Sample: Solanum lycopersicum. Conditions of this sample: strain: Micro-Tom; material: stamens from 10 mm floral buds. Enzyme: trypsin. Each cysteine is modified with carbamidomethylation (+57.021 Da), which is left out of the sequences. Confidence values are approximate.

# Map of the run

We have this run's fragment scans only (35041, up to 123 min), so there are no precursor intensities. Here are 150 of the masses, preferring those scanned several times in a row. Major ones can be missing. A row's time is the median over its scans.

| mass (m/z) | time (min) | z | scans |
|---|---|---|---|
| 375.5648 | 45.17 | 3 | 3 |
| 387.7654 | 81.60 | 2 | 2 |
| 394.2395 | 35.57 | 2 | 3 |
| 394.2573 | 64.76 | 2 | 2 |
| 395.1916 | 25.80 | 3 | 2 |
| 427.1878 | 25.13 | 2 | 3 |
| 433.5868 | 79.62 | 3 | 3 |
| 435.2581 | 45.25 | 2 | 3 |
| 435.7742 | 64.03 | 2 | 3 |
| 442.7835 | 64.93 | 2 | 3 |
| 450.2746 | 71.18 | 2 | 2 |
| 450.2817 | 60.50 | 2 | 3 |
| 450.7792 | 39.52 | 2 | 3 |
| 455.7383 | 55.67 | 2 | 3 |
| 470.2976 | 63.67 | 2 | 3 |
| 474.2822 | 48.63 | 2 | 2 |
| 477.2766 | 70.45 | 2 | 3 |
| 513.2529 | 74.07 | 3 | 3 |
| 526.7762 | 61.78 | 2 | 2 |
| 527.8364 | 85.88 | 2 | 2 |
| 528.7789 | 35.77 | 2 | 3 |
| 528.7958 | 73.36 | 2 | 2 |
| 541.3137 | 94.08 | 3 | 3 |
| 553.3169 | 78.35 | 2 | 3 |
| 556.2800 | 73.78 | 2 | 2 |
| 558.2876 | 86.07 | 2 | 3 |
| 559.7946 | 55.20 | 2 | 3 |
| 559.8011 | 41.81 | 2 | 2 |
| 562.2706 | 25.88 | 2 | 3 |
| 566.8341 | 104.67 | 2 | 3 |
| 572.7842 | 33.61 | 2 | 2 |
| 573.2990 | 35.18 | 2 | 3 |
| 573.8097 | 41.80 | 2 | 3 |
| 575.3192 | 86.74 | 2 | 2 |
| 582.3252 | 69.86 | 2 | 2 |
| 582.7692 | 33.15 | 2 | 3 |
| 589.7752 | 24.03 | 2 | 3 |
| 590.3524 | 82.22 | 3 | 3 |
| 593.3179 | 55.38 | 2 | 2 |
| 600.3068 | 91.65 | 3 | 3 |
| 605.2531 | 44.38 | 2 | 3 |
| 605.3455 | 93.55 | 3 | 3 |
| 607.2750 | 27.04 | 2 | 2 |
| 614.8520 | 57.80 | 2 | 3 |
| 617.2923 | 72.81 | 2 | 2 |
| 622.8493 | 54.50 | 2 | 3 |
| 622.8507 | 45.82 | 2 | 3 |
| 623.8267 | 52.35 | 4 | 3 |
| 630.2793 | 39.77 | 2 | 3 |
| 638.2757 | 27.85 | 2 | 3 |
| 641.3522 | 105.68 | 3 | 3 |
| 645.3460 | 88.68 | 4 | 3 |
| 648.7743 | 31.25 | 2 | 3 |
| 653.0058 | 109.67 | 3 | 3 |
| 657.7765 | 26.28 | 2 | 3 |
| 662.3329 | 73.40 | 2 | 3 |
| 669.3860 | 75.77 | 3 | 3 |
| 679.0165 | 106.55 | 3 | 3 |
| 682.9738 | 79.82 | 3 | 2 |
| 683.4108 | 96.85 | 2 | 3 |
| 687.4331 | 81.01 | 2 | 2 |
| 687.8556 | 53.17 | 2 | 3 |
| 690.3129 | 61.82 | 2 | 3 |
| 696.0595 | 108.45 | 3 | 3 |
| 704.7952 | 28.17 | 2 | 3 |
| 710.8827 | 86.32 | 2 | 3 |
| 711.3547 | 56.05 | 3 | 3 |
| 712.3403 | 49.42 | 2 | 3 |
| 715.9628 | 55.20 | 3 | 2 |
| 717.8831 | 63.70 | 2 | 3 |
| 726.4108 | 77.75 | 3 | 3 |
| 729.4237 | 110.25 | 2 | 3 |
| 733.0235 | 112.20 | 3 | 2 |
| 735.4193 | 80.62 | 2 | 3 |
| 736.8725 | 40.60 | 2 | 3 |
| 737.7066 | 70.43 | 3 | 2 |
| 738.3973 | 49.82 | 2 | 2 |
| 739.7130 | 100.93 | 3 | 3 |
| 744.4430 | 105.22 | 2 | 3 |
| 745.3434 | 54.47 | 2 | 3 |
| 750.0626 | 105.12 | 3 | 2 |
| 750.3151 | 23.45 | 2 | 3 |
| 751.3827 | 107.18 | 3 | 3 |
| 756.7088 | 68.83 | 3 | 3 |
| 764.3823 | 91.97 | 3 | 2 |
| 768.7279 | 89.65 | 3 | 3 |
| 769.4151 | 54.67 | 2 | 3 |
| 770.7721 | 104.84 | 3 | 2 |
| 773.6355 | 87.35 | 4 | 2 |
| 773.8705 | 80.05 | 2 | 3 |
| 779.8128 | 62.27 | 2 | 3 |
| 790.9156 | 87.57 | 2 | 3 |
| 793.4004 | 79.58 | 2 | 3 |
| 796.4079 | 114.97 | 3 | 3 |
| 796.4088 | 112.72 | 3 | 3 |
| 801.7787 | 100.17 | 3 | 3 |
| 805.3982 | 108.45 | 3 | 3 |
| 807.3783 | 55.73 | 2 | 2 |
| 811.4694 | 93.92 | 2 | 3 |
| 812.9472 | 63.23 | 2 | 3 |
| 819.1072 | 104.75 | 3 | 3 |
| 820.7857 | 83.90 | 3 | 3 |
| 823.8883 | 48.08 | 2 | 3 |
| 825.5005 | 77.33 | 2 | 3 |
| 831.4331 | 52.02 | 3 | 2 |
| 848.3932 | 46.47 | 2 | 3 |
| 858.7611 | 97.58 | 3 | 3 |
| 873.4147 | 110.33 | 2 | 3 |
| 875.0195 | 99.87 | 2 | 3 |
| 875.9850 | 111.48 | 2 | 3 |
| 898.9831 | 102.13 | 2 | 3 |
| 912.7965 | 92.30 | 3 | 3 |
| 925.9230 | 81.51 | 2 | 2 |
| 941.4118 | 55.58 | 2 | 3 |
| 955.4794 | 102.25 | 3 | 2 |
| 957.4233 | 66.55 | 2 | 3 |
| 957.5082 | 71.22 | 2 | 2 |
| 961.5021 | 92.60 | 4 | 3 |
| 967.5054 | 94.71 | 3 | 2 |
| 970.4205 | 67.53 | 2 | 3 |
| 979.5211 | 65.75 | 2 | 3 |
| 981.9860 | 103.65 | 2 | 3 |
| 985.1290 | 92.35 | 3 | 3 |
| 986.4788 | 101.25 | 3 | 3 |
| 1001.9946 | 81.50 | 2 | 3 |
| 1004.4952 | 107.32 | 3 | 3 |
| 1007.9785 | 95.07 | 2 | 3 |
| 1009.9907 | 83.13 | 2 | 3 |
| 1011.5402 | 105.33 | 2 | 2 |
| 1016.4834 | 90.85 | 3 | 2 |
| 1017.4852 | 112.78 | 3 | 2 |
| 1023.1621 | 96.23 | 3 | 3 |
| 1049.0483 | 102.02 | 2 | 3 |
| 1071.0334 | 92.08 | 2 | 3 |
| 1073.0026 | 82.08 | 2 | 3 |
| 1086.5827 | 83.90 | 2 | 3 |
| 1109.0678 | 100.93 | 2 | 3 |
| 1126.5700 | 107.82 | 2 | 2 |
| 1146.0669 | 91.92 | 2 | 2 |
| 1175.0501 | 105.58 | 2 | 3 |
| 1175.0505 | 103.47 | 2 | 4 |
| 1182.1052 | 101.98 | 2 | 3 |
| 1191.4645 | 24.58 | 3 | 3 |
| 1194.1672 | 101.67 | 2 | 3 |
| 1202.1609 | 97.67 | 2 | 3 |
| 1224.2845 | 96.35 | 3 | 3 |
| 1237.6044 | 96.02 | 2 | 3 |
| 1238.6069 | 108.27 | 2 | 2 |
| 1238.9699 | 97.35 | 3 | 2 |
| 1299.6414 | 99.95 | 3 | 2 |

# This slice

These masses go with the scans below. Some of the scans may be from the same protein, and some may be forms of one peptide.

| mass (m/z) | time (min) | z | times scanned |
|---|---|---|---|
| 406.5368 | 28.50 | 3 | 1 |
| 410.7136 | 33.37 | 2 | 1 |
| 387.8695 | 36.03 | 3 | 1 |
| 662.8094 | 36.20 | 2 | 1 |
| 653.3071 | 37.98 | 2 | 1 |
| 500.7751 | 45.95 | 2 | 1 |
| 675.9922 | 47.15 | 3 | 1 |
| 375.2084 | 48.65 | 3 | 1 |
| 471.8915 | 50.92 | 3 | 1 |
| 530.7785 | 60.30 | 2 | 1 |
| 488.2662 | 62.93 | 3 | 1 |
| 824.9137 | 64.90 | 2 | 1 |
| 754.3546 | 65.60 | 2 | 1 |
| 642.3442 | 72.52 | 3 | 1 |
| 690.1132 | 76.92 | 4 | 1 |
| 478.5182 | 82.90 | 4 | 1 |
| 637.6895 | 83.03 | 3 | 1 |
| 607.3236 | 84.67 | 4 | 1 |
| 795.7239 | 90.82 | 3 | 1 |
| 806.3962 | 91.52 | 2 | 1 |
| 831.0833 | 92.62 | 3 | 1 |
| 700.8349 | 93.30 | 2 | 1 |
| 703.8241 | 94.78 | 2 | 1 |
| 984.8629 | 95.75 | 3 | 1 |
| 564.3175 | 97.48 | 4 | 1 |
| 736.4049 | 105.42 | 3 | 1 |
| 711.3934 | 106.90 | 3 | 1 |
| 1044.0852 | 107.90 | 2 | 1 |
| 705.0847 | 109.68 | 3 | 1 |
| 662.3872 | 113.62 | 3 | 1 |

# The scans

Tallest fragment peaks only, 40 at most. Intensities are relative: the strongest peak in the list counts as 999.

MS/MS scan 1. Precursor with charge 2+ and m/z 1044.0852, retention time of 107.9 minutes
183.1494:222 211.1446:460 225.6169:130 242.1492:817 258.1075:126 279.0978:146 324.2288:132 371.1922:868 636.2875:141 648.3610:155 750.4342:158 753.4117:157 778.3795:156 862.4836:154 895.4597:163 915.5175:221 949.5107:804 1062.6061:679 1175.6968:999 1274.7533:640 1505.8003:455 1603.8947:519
Top hit: LQELNNTVIISTLTDALTK
Match confidence: 99%
Source protein: E1 ubiquitin-activating enzyme (LOC101253520, A0A3Q7I083)
Ion assignments:
  1175.70 y11
  371.19 b3
  242.15 b2
  949.51 y9
  1062.61 y10
  1274.75 y12
  1603.89 y15
  895.46 b8-NH3
  648.36 y6
  862.48 y8
  258.11 internal QE

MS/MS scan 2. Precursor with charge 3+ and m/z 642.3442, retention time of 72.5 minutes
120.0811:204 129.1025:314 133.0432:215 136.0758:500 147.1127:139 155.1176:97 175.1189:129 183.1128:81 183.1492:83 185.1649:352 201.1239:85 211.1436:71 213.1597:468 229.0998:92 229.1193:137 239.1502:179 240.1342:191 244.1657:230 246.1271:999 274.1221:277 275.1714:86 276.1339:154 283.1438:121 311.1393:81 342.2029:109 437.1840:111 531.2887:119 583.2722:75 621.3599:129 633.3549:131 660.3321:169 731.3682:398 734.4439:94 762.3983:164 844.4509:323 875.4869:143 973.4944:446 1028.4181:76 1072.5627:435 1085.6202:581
Top hit: CLYFQKPLLESGTLGAK
Match confidence: 99%
Source protein: E1 ubiquitin-activating enzyme (LOC101253520, A0A3Q7I083)
Ion assignments:
  246.13 a2
  1085.62 y11
  136.08 Imm-Y
  129.10 y1-H2O
  274.12 b2
  133.04 a1
  120.08 Imm-F
  762.40 y8
  276.13 internal FQ
  875.49 y9
  147.11 y1
  633.35 y7
  283.14 internal YF-CO
  437.18 b3
  275.17 y3
  201.12 y2-NH3
  183.15 internal PL-CO
  311.14 internal YF
  211.14 internal PL
Apparently also in the isolation window: VLVELAELQDR/2 at m/z 642.86, with y1 175.12, b2 213.16, y4 531.29, y5 660.33, y6 731.37, y7 844.45, y8 973.49, y9 1072.56

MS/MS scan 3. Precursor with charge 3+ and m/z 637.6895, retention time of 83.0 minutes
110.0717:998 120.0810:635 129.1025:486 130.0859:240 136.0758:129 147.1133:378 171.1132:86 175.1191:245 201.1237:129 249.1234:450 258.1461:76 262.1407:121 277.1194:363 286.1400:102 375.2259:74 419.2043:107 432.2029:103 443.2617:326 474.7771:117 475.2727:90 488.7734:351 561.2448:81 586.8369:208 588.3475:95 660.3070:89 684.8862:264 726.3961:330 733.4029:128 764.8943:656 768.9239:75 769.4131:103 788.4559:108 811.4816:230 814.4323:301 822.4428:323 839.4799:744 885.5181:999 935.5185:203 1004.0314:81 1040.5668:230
Top hit: FDRPPILHLTFQALDK
Match confidence: 99%
Source protein: E1 ubiquitin-activating enzyme (LOC101253520, A0A3Q7I083)
Ion assignments:
  110.07 Imm-H
  839.48 b7
  120.08 Imm-F
  129.10 y1-H2O
  249.12 internal TF
  147.11 y1
  488.77 b8++
  726.40 b6
  822.44 y7
  130.09 y1-NH3
  811.48 a7
  586.84 b10-H2O++
  935.52 y8
  733.40 b12++
  262.14 y2
  419.20 b3
  768.92 b13++
  375.23 y3

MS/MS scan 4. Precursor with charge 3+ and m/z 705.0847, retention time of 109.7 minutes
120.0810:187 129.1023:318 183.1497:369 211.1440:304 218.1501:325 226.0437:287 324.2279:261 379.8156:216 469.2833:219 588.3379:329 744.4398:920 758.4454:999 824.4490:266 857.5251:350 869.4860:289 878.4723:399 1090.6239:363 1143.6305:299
Top hit: KLFAANVLISGLQGLGAEIAK
Match confidence: 90%
Source protein: E1 ubiquitin-activating enzyme (LOC101253520, A0A3Q7I083)
Ion assignments:
  758.45 y8
  744.44 b7
  857.53 b8
  588.34 y6
  218.15 y2
  129.10 y1-H2O
  1143.63 y12
  869.49 y9-NH3
  120.08 Imm-F

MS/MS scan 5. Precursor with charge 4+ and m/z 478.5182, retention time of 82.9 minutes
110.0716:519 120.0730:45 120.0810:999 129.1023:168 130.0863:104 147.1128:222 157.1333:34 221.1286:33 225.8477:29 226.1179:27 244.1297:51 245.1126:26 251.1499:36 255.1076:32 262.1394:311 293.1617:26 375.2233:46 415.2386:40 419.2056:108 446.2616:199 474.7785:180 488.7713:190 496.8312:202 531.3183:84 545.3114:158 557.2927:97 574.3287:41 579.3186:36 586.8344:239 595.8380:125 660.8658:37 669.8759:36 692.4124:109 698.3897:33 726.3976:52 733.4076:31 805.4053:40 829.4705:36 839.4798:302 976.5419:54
Same neutral mass as scan 3, in a different charge state and at about the same time. The peaks in common include that scan's b3, b6, b7, b8++, b12++, y1, y2 and y3.
Top hit: FDRPPILHLTFQALDK
Match confidence: 99%
Source protein: E1 ubiquitin-activating enzyme (LOC101253520, A0A3Q7I083)
Ion assignments:
  120.08 Imm-F
  110.07 Imm-H
  262.14 y2
  839.48 b7
  586.83 b10-H2O++
  147.11 y1
  446.26 y4
  488.77 b8++
  129.10 y1-H2O
  545.31 b9++
  595.84 b10++
  419.21 b3
  130.09 y1-NH3
  557.29 y5-NH3
  976.54 b8
  726.40 b6
  244.13 y2-H2O
  375.22 y3
  574.33 y5
  805.41 y7-NH3
  660.87 b11-NH3++
  251.15 internal LH
  733.41 b12++
  245.11 y2-NH3

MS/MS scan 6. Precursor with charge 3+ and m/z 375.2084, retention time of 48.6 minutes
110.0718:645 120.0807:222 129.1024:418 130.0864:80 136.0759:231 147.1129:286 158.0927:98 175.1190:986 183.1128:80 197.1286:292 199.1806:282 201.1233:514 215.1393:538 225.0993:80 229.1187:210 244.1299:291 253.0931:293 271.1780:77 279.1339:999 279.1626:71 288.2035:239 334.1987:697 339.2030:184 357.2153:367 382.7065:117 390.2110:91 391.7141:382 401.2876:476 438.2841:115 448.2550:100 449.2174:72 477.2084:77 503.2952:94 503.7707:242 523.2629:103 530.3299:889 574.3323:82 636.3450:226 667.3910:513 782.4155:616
Top hit: VEIDHELIR
Match confidence: 99%
Source protein: E1 ubiquitin-activating enzyme (LOC101253520, A0A3Q7I083)
Ion assignments:
  175.12 y1
  530.33 y4
  334.20 y5++
  110.07 Imm-H
  782.42 y6
  201.12 a2
  667.39 y5
  401.29 y3
  391.71 y6++
  253.09 internal DH
  503.77 y8-H2O++
  288.20 y2
  229.12 b2
  382.71 y6-H2O++
  448.26 y7++
  158.09 y1-NH3
  225.10 internal DH-CO
  271.18 y2-NH3

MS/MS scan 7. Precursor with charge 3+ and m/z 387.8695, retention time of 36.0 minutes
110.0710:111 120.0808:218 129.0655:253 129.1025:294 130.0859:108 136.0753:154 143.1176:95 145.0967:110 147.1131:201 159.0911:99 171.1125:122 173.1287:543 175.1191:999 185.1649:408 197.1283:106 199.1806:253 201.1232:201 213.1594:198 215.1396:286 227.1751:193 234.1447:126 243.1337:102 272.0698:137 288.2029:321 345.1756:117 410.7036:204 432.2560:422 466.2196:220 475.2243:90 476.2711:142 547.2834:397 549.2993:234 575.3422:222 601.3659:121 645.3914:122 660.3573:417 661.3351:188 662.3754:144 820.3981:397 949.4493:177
Top hit: VLECLDKER
Match confidence: 99%
Source protein: E1 ubiquitin-activating enzyme (LOC101253520, A0A3Q7I083)
Ion assignments:
  175.12 y1
  432.26 y3
  185.16 a2
  547.28 y4
  820.40 y6
  215.14 internal LE-CO
  466.22 y7-H2O++
  410.70 y6++
  213.16 b2
  949.45 y7
  243.13 internal LE
  475.22 y7++

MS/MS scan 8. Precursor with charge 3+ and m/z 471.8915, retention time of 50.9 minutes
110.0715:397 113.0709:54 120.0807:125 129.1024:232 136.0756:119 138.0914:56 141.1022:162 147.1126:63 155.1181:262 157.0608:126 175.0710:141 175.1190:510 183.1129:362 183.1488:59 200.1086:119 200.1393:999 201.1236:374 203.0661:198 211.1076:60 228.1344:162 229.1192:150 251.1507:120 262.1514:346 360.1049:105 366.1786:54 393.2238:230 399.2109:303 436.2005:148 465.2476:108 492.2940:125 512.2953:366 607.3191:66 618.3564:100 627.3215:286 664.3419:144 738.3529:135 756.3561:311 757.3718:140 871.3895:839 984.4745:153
Top hit: NLSDIDEDLHSR
Match confidence: 99%
Source protein: E1 ubiquitin-activating enzyme (LOC101253520, A0A3Q7I083)
Ion assignments:
  200.14 a2
  871.39 y7
  175.12 y1
  110.07 Imm-H
  201.12 internal LS
  512.30 y4
  183.11 internal LS-H2O
  262.15 y2
  399.21 y3
  627.32 y5
  203.07 internal SD
  228.13 b2
  984.47 y8
  229.12 internal DI
  436.20 y7++
  175.07 internal SD-CO
  738.35 y6-H2O
  251.15 internal LH
  200.11 y3++
  360.10 internal DED
  211.11 b2-NH3
  366.18 internal DLH

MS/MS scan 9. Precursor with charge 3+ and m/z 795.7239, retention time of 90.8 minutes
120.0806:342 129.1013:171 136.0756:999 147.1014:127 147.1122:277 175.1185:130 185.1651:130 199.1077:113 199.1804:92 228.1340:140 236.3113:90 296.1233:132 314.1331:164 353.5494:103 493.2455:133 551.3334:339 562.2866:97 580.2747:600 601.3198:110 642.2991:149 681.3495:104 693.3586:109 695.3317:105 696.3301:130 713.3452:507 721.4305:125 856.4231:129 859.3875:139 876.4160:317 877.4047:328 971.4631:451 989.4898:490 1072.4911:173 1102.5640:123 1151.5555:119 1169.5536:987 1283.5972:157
Top hit: TPTEVNAYLINPTDYISSMQK
Match confidence: 99%
Source protein: E1 ubiquitin-activating enzyme (LOC101253520, A0A3Q7I083)
Ion assignments:
  136.08 Imm-Y
  1169.55 y10
  580.27 y5
  713.35 b7
  989.49 b9
  971.46 y8
  876.42 b8
  147.11 y1
  1072.49 y9
  129.10 y1-H2O
  314.13 internal PTD
  1283.60 y11
  642.30 b6
  228.13 internal IN
  859.39 b8-NH3
  493.25 y4
  296.12 internal PTD-H2O
  696.33 b7-NH3
  856.42 y7
  1102.56 b10
  1151.56 y10-H2O
  199.11 b2
  693.36 y6
  695.33 b7-H2O

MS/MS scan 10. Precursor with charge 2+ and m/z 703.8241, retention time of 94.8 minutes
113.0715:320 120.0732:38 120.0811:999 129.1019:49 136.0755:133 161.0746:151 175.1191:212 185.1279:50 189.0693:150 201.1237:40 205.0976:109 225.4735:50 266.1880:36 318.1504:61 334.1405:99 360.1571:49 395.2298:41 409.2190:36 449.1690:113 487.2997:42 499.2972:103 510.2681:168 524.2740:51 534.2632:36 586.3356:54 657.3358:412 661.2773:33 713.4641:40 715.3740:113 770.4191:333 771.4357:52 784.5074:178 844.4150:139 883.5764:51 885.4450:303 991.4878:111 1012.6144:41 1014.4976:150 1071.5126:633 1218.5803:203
Top hit: GMFGEDIFTSFR
Match confidence: 99%
Source protein: J domain-containing protein (A0A3Q7HVN5)
Ion assignments:
  120.08 Imm-F
  1071.51 y9
  657.34 y5
  770.42 y6
  885.45 y7
  175.12 y1
  1218.58 y10
  510.27 y4
  161.07 a2
  189.07 b2
  1014.50 y8
  449.17 internal FGED
  205.10 internal FG
  334.14 internal FGE
  409.22 y3

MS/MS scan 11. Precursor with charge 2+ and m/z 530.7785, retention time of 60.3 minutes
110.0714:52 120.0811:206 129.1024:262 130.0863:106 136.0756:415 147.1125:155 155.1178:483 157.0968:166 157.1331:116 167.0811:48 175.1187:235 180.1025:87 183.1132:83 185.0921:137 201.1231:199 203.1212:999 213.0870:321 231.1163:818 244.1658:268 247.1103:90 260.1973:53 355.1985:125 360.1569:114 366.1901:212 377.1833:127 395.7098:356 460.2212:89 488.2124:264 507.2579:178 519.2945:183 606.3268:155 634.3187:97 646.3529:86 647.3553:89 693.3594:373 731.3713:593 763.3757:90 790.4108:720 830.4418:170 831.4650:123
Top hit: VMVPDFQPK
Match confidence: 99%
Source protein: E1 ubiquitin-activating enzyme (LOC101253520, A0A3Q7I083)
Ion assignments:
  203.12 a2
  231.12 b2
  731.37 y6
  213.09 internal PD
  244.17 y2
  488.21 internal PDFQ
  129.10 y1-H2O
  366.19 y6++
  120.08 Imm-F
  519.29 y4
  830.44 y7
  147.11 y1
  185.09 internal PD-CO
  355.20 y3-NH3
  360.16 internal PDF
  130.09 y1-NH3
  634.32 y5
Apparently also in the isolation window: VGIPSVSCLK/2 at m/z 530.30, with b2 157.10, y2 260.20, y4 507.26, y5 606.33, y6 693.36, y7 790.41

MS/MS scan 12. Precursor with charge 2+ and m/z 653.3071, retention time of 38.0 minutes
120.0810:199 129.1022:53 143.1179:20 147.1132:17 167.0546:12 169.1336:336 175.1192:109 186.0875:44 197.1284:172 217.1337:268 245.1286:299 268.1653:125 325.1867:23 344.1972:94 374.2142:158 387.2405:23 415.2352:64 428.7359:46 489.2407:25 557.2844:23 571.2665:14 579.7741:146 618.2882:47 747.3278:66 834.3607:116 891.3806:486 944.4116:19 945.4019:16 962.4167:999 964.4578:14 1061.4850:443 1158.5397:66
Top hit: FPVAGSEEDAQR
Match confidence: 99%
Source protein: E1 ubiquitin-activating enzyme (LOC101253520, A0A3Q7I083)
Ion assignments:
  962.42 y9
  891.38 y8
  1061.49 y10
  169.13 internal PV-CO
  245.13 b2
  217.13 a2
  120.08 Imm-F
  197.13 internal PV
  374.21 y3
  579.77 y11++
  268.17 internal PVA
  834.36 y7
  175.12 y1
  344.20 b3
  747.33 y6
  1158.54 y11
  415.24 b4
  618.29 y5
  489.24 y4
  387.24 a4
  325.19 internal PVAG
  944.41 y9-H2O

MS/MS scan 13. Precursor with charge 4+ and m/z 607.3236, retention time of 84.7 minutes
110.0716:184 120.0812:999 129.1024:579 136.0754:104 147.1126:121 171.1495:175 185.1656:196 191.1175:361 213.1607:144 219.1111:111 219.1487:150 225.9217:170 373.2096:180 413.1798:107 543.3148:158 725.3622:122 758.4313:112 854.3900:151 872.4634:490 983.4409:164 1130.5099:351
Top hit: AFLKPSNNLLVVFEETGGHPEK
Match confidence: 90%
Source protein: Beta-galactosidase (A0A3Q7EW07)
Ion assignments:
  120.08 Imm-F
  129.10 y1-H2O
  872.46 b8
  191.12 a2
  1130.51 y10
  185.17 internal LV-CO
  110.07 Imm-H
  373.21 y3
  983.44 y9
  854.39 y8
  213.16 internal LV
  725.36 y7
  147.11 y1
  758.43 b7
  219.11 b2
  413.18 internal PSNN

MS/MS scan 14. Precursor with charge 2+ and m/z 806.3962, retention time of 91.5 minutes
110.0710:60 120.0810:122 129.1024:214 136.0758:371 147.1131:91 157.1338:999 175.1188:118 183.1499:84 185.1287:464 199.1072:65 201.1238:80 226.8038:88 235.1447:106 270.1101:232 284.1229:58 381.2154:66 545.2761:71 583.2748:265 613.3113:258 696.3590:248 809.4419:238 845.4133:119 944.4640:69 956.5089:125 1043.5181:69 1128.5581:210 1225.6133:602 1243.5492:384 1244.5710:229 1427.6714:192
Top hit: AISDPGDFLLSDFSK
Match confidence: 99%
Source protein: E1 ubiquitin-activating enzyme (LOC101253520, A0A3Q7I083)
Ion assignments:
  157.13 a2
  1225.61 y11
  185.13 b2
  583.27 y5
  613.31 y11++
  696.36 y6
  809.44 y7
  270.11 internal DPG
  129.10 y1-H2O
  1128.56 y10
  1427.67 y13
  956.51 y8
  120.08 Imm-F
  147.11 y1
  201.12 internal IS
  381.22 y3

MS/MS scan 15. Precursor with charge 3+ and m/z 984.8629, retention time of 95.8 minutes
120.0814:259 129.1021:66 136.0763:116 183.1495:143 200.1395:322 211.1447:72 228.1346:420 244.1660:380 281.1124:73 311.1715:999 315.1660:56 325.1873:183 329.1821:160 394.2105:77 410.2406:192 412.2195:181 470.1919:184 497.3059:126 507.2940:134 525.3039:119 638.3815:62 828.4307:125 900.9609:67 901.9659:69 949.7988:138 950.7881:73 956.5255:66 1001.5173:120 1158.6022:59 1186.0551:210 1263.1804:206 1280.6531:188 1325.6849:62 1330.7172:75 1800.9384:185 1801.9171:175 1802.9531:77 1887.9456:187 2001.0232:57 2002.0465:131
Top hit: NLTVPINSIISPNYEEVIKGEGMPIPK
Match confidence: 90%
Source protein: J domain-containing protein (A0A3Q7HVN5)
Ion assignments:
  311.17 b3-H2O
  228.13 b2
  244.17 y2
  200.14 a2
  1263.18 y23++
  410.24 b4-H2O
  1887.95 y17
  1800.94 y16
  325.19 internal PIN
  412.22 internal PINS
  329.18 b3
  183.15 internal PI-CO
  507.29 b5-H2O
  497.31 a5
  828.43 y8
  525.30 b5
  136.08 Imm-Y
  211.14 internal PI
  900.96 y16++
  956.53 y9
  129.10 y1-H2O
  638.38 b6
  2001.02 y18
  315.17 internal INS

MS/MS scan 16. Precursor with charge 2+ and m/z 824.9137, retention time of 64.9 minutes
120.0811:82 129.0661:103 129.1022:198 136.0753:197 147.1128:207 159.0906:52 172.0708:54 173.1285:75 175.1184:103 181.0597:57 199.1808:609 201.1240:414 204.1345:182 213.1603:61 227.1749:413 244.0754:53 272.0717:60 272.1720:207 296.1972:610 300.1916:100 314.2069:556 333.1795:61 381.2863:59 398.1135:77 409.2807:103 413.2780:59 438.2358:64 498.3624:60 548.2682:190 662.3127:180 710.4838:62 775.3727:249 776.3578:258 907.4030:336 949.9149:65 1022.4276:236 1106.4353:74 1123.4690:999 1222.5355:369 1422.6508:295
Top hit: LISLVTDMNNSQDAK
Match confidence: 99%
Source protein: E1 ubiquitin-activating enzyme (LOC101253520, A0A3Q7I083)
Ion assignments:
  1123.47 y10
  296.20 b3-H2O
  199.18 a2
  314.21 b3
  201.12 y2-NH3
  227.17 b2
  1222.54 y11
  907.40 y8
  1422.65 y13
  776.36 y7
  1022.43 y9
  147.11 y1
  129.10 y1-H2O
  548.27 y5
  662.31 y6
  409.28 b4-H2O
  300.19 internal SLV
  1106.44 y10-NH3
  213.16 internal LV
  333.18 y3
  413.28 internal ISLV

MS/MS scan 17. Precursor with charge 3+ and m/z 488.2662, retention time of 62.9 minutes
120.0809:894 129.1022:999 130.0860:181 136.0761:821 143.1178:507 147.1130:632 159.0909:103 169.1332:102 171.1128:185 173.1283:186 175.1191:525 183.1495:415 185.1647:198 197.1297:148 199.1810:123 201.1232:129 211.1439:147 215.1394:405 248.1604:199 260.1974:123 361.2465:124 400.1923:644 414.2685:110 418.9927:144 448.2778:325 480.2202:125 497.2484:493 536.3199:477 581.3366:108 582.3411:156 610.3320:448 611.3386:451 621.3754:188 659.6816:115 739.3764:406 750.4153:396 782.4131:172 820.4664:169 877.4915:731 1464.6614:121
Top hit: NREPLELYSLTK
Match confidence: 99%
Source protein: Beta-galactosidase (A0A3Q7EW07)
Ion assignments:
  129.10 y1-H2O
  136.08 Imm-Y
  400.19 b3
  147.11 y1
  497.25 b4
  611.34 y5
  610.33 b5
  739.38 b6
  448.28 y4
  248.16 y2
  130.09 y1-NH3
  582.34 a5
  480.22 b4-NH3
  361.25 y3

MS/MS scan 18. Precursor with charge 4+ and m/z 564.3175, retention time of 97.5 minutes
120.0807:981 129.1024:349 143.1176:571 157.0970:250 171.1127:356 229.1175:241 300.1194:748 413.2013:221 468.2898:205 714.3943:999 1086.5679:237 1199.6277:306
Top hit: GIIPSDLVFIIDEKPHSVFK
Match confidence: 90%
Source protein: J domain-containing protein (A0A3Q7HVN5)
Ion assignments:
  714.39 y6
  120.08 Imm-F
  300.12 internal PSD
  143.12 a2
  171.11 b2
  129.10 y1-H2O
  1199.63 y10
  229.12 internal DL
  1086.57 y9
  413.20 internal IPSD
  468.29 b5

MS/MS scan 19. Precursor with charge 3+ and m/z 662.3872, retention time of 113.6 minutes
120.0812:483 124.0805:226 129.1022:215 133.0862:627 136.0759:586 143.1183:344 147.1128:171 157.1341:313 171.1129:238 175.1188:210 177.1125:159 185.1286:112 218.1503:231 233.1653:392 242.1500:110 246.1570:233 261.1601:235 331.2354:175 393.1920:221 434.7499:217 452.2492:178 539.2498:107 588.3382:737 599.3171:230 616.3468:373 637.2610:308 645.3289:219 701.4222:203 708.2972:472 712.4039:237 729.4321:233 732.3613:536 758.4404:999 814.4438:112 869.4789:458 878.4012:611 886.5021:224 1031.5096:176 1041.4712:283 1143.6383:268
Relative to scan 4, the neutral mass is about 128.09 Da lighter. Recurring here: that scan's y2, y6, y8 and y12. Shifted by that mass: that scan's b7 to 616.35 (b6 here), b8 to 729.43 (b7 here).
Top hit: LFAANVLISGLQGLGAEIAK
Match confidence: 99%
Source protein: E1 ubiquitin-activating enzyme (LOC101253520, A0A3Q7I083)
Ion assignments:
  758.44 y8
  588.34 y6
  120.08 Imm-F
  869.48 y9-NH3
  233.17 a2
  616.35 b6
  143.12 internal GL-CO
  157.13 internal IA-CO
  1143.64 y12
  171.11 internal GL
  712.40 b7-NH3
  261.16 b2
  729.43 b7
  218.15 y2
  599.32 b6-NH3
  886.50 y9
  434.75 y9-H2O++
  129.10 y1-H2O
  701.42 y7
  331.24 y3
  147.11 y1
  185.13 internal IA
  242.15 internal LQ

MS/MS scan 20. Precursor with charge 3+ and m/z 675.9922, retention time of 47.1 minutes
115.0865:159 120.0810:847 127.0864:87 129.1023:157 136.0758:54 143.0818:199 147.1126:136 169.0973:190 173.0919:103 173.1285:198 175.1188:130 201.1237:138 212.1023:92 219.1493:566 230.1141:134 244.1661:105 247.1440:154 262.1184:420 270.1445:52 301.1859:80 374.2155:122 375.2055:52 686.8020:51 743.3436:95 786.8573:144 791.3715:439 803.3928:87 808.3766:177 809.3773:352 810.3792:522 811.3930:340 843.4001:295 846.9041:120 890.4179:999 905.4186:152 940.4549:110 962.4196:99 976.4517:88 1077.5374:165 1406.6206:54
Relative to scan 12, this peptide measures about 720.36 Da heavier. The peaks in common include scan 12's y1, y3 and y9.
Top hit: FVSSSGRFPVAGSEEDAQR
Match confidence: 90%
Source protein: E1 ubiquitin-activating enzyme (LOC101253520, A0A3Q7I083)
Ion assignments:
  890.42 y17++
  120.08 Imm-F
  219.15 a2
  247.14 b2
  175.12 y1
  374.22 y3
  846.90 y16++
  962.42 y9
  803.39 y15++
Apparently also in the isolation window: FNIANPTTGCQK/2 at m/z 675.83, with y1 147.11, b2 262.12, b3 375.21, y7 791.37, y8 905.42, y9 976.45

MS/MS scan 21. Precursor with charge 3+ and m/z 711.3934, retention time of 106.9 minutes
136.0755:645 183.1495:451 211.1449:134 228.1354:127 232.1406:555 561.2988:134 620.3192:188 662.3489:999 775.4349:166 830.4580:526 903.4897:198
Top hit: IPLVEALTGYTAQITTLDGR
Match confidence: 90%
Source protein: J domain-containing protein (A0A3Q7HVN5)
Ion assignments:
  662.35 y6
  136.08 Imm-Y
  232.14 y2
  183.15 a2
  903.49 y8
  775.43 y7
  211.14 b2
  561.30 y5

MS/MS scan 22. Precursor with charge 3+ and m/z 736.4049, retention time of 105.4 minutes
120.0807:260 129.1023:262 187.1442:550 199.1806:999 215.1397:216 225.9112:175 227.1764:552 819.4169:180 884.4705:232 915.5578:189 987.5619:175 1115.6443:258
Top hit: LLTIEYMDLAEQSLQALKK
Match confidence: 60%
Source protein: Beta-galactosidase (A0A3Q7EW07), if the peptide is right
Ion assignments:
  199.18 a2
  227.18 b2
  187.14 internal LT-CO
  129.10 y1-H2O
  1115.64 y10
  215.14 internal LT
  915.56 y8
  819.42 y14++

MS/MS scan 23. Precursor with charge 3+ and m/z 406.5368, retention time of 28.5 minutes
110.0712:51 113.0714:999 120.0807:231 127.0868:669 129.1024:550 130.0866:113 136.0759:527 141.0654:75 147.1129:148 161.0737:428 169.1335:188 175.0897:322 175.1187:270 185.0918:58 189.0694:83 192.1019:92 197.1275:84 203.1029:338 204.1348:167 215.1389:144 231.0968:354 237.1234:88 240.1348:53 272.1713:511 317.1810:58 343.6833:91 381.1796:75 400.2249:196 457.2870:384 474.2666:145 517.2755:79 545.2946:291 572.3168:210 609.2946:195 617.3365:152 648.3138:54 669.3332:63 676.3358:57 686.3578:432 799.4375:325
Top hit: GMTELNDGKPR
Match confidence: 99%
Source protein: E1 ubiquitin-activating enzyme (LOC101253520, A0A3Q7I083)
Ion assignments:
  272.17 y2
  686.36 y6
  161.07 a2
  457.29 y4
  799.44 y7
  175.12 y1
  572.32 y5
  400.22 y7++
  343.68 y6++
  189.07 b2
  669.33 y6-NH3

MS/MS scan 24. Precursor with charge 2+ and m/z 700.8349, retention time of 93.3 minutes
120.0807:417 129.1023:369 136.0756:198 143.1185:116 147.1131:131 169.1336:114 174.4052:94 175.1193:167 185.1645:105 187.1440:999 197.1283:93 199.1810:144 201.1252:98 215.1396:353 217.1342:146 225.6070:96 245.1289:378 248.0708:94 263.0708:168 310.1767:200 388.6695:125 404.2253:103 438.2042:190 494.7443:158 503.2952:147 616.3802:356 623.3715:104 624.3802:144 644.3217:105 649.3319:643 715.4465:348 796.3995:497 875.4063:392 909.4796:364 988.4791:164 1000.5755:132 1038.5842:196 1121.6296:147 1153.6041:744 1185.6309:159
Top hit: SCPFLFPFETR
Match confidence: 99%
Source protein: Beta-galactosidase (A0A3Q7EW07)
Ion assignments:
  1153.60 y9
  649.33 y5
  796.40 y6
  120.08 Imm-F
  909.48 y7
  175.12 y1
  248.07 b2
Apparently also in the isolation window: VHTDHGEVILADVVLVATGR/3 at m/z 701.05, with y4 404.23, y5 503.30, y6 616.38, y7 715.45, b8 875.41, y10 1000.58

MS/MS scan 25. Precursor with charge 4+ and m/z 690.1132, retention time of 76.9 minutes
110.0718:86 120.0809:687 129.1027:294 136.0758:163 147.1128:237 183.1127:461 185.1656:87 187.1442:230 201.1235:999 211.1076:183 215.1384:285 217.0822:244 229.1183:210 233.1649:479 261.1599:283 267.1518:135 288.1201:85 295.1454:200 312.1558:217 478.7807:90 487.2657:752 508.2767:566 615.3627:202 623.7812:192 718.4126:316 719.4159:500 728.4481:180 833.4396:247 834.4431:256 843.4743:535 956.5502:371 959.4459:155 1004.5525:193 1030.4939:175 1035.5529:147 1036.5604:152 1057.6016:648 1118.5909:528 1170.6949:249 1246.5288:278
Top hit: EVTDATGRPSTTEEILTIDIKPGWK
Match confidence: 90%
Source protein: J domain-containing protein (A0A3Q7HVN5)
Ion assignments:
  201.12 a2
  487.27 y4
  1057.60 y9
  843.47 y7
  956.55 y8
  129.10 y1-H2O
  1170.69 y10
  147.11 y1
  312.16 b3-H2O
  229.12 b2
  615.36 y5
  211.11 b2-H2O
  728.45 y6
  478.78 y8++
  288.12 internal TDA

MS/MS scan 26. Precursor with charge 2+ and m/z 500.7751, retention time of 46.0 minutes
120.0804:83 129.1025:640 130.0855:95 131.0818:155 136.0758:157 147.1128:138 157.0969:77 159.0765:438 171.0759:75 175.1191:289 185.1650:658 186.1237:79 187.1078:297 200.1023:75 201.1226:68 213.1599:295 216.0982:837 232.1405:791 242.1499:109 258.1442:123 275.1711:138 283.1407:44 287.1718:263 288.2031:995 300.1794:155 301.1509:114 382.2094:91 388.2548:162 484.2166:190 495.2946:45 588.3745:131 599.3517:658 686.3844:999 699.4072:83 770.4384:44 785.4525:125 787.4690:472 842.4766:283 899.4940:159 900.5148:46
Top hit: TGGVSPVDLR
Match confidence: 99%
Source protein: E1 ubiquitin-activating enzyme (LOC101253520, A0A3Q7I083)
Ion assignments:
  686.38 y6
  288.20 y2
  216.10 b3
  599.35 y5
  129.10 internal GV-CO
  159.08 b2
  187.11 internal VS
  175.12 y1
  842.48 y8
  899.49 y9
  300.18 y5++
  131.08 a2
  785.45 y7
  301.15 internal GGVS
  157.10 internal GV

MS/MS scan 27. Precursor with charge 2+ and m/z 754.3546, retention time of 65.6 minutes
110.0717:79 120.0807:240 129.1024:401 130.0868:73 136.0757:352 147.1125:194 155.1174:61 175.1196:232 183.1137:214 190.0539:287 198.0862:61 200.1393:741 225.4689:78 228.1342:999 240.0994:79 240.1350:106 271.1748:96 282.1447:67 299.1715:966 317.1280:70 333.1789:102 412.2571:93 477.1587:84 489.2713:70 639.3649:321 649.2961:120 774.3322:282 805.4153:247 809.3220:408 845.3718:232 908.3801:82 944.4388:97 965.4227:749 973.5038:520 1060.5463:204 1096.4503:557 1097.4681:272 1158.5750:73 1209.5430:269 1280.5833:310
Top hit: NLALMGVCCGVEGK
Match confidence: 99%
Source protein: E1 ubiquitin-activating enzyme (LOC101253520, A0A3Q7I083)
Ion assignments:
  228.13 b2
  299.17 b3
  965.42 y9
  200.14 a2
  1096.45 y10
  809.32 y7
  129.10 y1-H2O
  1280.58 y12
  1209.54 y11
  147.11 y1
  649.30 y6
  333.18 y3
  271.17 a3
  412.26 b4
  477.16 internal GVCC
  908.38 y8
  130.09 y1-NH3
  317.13 internal GVC
  489.27 y5
  282.14 b3-NH3

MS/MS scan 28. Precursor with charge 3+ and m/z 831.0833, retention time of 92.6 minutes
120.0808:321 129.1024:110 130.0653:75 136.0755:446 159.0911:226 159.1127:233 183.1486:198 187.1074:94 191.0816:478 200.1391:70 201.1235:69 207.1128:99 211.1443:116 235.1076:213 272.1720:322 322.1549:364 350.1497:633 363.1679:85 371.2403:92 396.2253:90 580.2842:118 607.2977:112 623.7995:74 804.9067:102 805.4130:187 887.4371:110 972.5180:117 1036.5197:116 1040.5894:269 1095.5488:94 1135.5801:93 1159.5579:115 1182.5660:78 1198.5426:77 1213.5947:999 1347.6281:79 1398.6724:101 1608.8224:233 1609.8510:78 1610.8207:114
Top hit: YWVSFLSPLGQPTQSEYHVPR
Match confidence: 90%
Source protein: Beta-galactosidase (A0A3Q7EW07)
Ion assignments:
  1213.59 y10
  350.15 b2
  136.08 Imm-Y
  322.15 a2
  272.17 y2
  120.08 Imm-F
  1608.82 y14
  159.11 internal VS-CO
  159.09 Imm-W
  235.11 internal SF
  183.15 internal PL-CO
  805.41 y14++ M+1
  211.14 internal PL
  607.30 y10++
  887.44 y7
  804.91 y14++
  1398.67 y12
  207.11 internal SF-CO
  187.11 internal VS
  371.24 y3
  396.23 internal PLGQ
  201.12 internal LS

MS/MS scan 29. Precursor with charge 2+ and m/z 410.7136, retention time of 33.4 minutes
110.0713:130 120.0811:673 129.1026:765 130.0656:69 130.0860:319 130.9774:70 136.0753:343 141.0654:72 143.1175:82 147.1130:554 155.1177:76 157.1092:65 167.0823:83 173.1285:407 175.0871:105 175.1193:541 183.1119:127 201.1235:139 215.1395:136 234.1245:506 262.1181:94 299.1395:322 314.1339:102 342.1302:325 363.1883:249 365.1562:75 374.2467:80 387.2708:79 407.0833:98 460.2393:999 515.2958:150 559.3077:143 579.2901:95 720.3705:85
Top hit: NFVPSEK
Match confidence: 70%
Source protein: Beta-galactosidase (A0A3Q7EW07), if the peptide is right
Ion assignments:
  460.24 y4
  129.10 y1-H2O
  120.08 Imm-F
  147.11 y1
  234.12 a2
  130.09 y1-NH3
  363.19 y3
  559.31 y5
  314.13 internal PSE
  262.12 b2

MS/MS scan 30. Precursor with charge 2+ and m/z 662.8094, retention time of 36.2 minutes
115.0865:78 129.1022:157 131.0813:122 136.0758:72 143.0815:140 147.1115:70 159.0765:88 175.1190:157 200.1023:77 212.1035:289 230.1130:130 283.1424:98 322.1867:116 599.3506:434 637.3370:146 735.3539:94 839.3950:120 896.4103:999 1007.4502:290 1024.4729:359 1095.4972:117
Top hit: AASAQGSDSVEFR
Match confidence: 99%
Source protein: Beta-galactosidase (A0A3Q7EW07)
Ion assignments:
  896.41 y8
  1024.47 y9
  1007.45 y9-NH3
  212.10 b3-H2O
  175.12 y1
  637.34 y5
  143.08 b2
  230.11 b3
  131.08 internal AS-CO
  839.40 y7
  1095.50 y10
  322.19 y2
  283.14 b4-H2O
  159.08 internal AS
  115.09 a2
  200.10 internal AQ

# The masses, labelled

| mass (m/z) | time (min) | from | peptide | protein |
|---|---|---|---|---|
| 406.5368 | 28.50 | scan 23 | GMTELNDGKPR | E1 ubiquitin-activating enzyme (A0A3Q7I083) |
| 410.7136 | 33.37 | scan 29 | NFVPSEK (uncertain) | Beta-galactosidase (A0A3Q7EW07), if the peptide is right |
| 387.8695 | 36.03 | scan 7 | VLECLDKER | E1 ubiquitin-activating enzyme (A0A3Q7I083) |
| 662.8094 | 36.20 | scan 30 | AASAQGSDSVEFR | Beta-galactosidase (A0A3Q7EW07) |
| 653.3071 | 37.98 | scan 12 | FPVAGSEEDAQR | E1 ubiquitin-activating enzyme (A0A3Q7I083) |
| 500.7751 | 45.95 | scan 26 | TGGVSPVDLR | E1 ubiquitin-activating enzyme (A0A3Q7I083) |
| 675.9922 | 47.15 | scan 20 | FVSSSGRFPVAGSEEDAQR | E1 ubiquitin-activating enzyme (A0A3Q7I083) |
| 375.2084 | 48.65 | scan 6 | VEIDHELIR | E1 ubiquitin-activating enzyme (A0A3Q7I083) |
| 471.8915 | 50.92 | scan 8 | NLSDIDEDLHSR | E1 ubiquitin-activating enzyme (A0A3Q7I083) |
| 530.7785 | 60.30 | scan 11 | VMVPDFQPK | E1 ubiquitin-activating enzyme (A0A3Q7I083) |
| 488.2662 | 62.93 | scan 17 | NREPLELYSLTK | Beta-galactosidase (A0A3Q7EW07) |
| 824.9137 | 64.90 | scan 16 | LISLVTDMNNSQDAK | E1 ubiquitin-activating enzyme (A0A3Q7I083) |
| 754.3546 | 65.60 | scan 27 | NLALMGVCCGVEGK | E1 ubiquitin-activating enzyme (A0A3Q7I083) |
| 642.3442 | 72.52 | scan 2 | CLYFQKPLLESGTLGAK | E1 ubiquitin-activating enzyme (A0A3Q7I083) |
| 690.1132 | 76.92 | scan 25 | EVTDATGRPSTTEEILTIDIKPGWK | J domain-containing protein (A0A3Q7HVN5) |
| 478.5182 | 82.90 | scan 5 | FDRPPILHLTFQALDK | E1 ubiquitin-activating enzyme (A0A3Q7I083) |
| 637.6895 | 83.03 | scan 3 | FDRPPILHLTFQALDK | E1 ubiquitin-activating enzyme (A0A3Q7I083) |
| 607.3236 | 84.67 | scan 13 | AFLKPSNNLLVVFEETGGHPEK | Beta-galactosidase (A0A3Q7EW07) |
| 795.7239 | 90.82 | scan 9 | TPTEVNAYLINPTDYISSMQK | E1 ubiquitin-activating enzyme (A0A3Q7I083) |
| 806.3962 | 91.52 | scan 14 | AISDPGDFLLSDFSK | E1 ubiquitin-activating enzyme (A0A3Q7I083) |
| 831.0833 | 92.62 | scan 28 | YWVSFLSPLGQPTQSEYHVPR | Beta-galactosidase (A0A3Q7EW07) |
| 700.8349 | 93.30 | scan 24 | SCPFLFPFETR | Beta-galactosidase (A0A3Q7EW07) |
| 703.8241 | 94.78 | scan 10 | GMFGEDIFTSFR | J domain-containing protein (A0A3Q7HVN5) |
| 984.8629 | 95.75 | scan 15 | NLTVPINSIISPNYEEVIKGEGMPIPK | J domain-containing protein (A0A3Q7HVN5) |
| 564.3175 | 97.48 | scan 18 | GIIPSDLVFIIDEKPHSVFK | J domain-containing protein (A0A3Q7HVN5) |
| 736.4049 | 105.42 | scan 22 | LLTIEYMDLAEQSLQALKK (uncertain) | Beta-galactosidase (A0A3Q7EW07), if the peptide is right |
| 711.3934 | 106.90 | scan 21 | IPLVEALTGYTAQITTLDGR | J domain-containing protein (A0A3Q7HVN5) |
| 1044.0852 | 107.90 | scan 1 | LQELNNTVIISTLTDALTK | E1 ubiquitin-activating enzyme (A0A3Q7I083) |
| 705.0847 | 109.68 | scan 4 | KLFAANVLISGLQGLGAEIAK | E1 ubiquitin-activating enzyme (A0A3Q7I083) |
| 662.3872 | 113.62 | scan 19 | LFAANVLISGLQGLGAEIAK | E1 ubiquitin-activating enzyme (A0A3Q7I083) |

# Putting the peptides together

- Scans 1, 2, 3, 4, 5, 6, 7, 8, 9, 11, 12, 14, 16, 19, 20, 23, 26 and 27: 17 peptides of E1 ubiquitin-activating enzyme (LOC101253520, A0A3Q7I083). These scans cover residues 65-86, 98-118, 164-182, 286-296, 341-414, 514-527, 616-632, 687-707, 720-728 and 826-834 of its 1084 residues.
- Scans 10, 15, 18, 21 and 25: 5 peptides of J domain-containing protein (A0A3Q7HVN5). These scans cover residues 1926-1937, 1979-2003, 2019-2038 and 2050-2096 of its 2129 residues.
- Scans 13, 17, 24, 28 and 30: 5 peptides of Beta-galactosidase (A0A3Q7EW07). These scans cover residues 1120-1132, 1383-1393, 2219-2230 and 2446-2488 of its 2620 residues. Scans 22 and 29 may belong here too.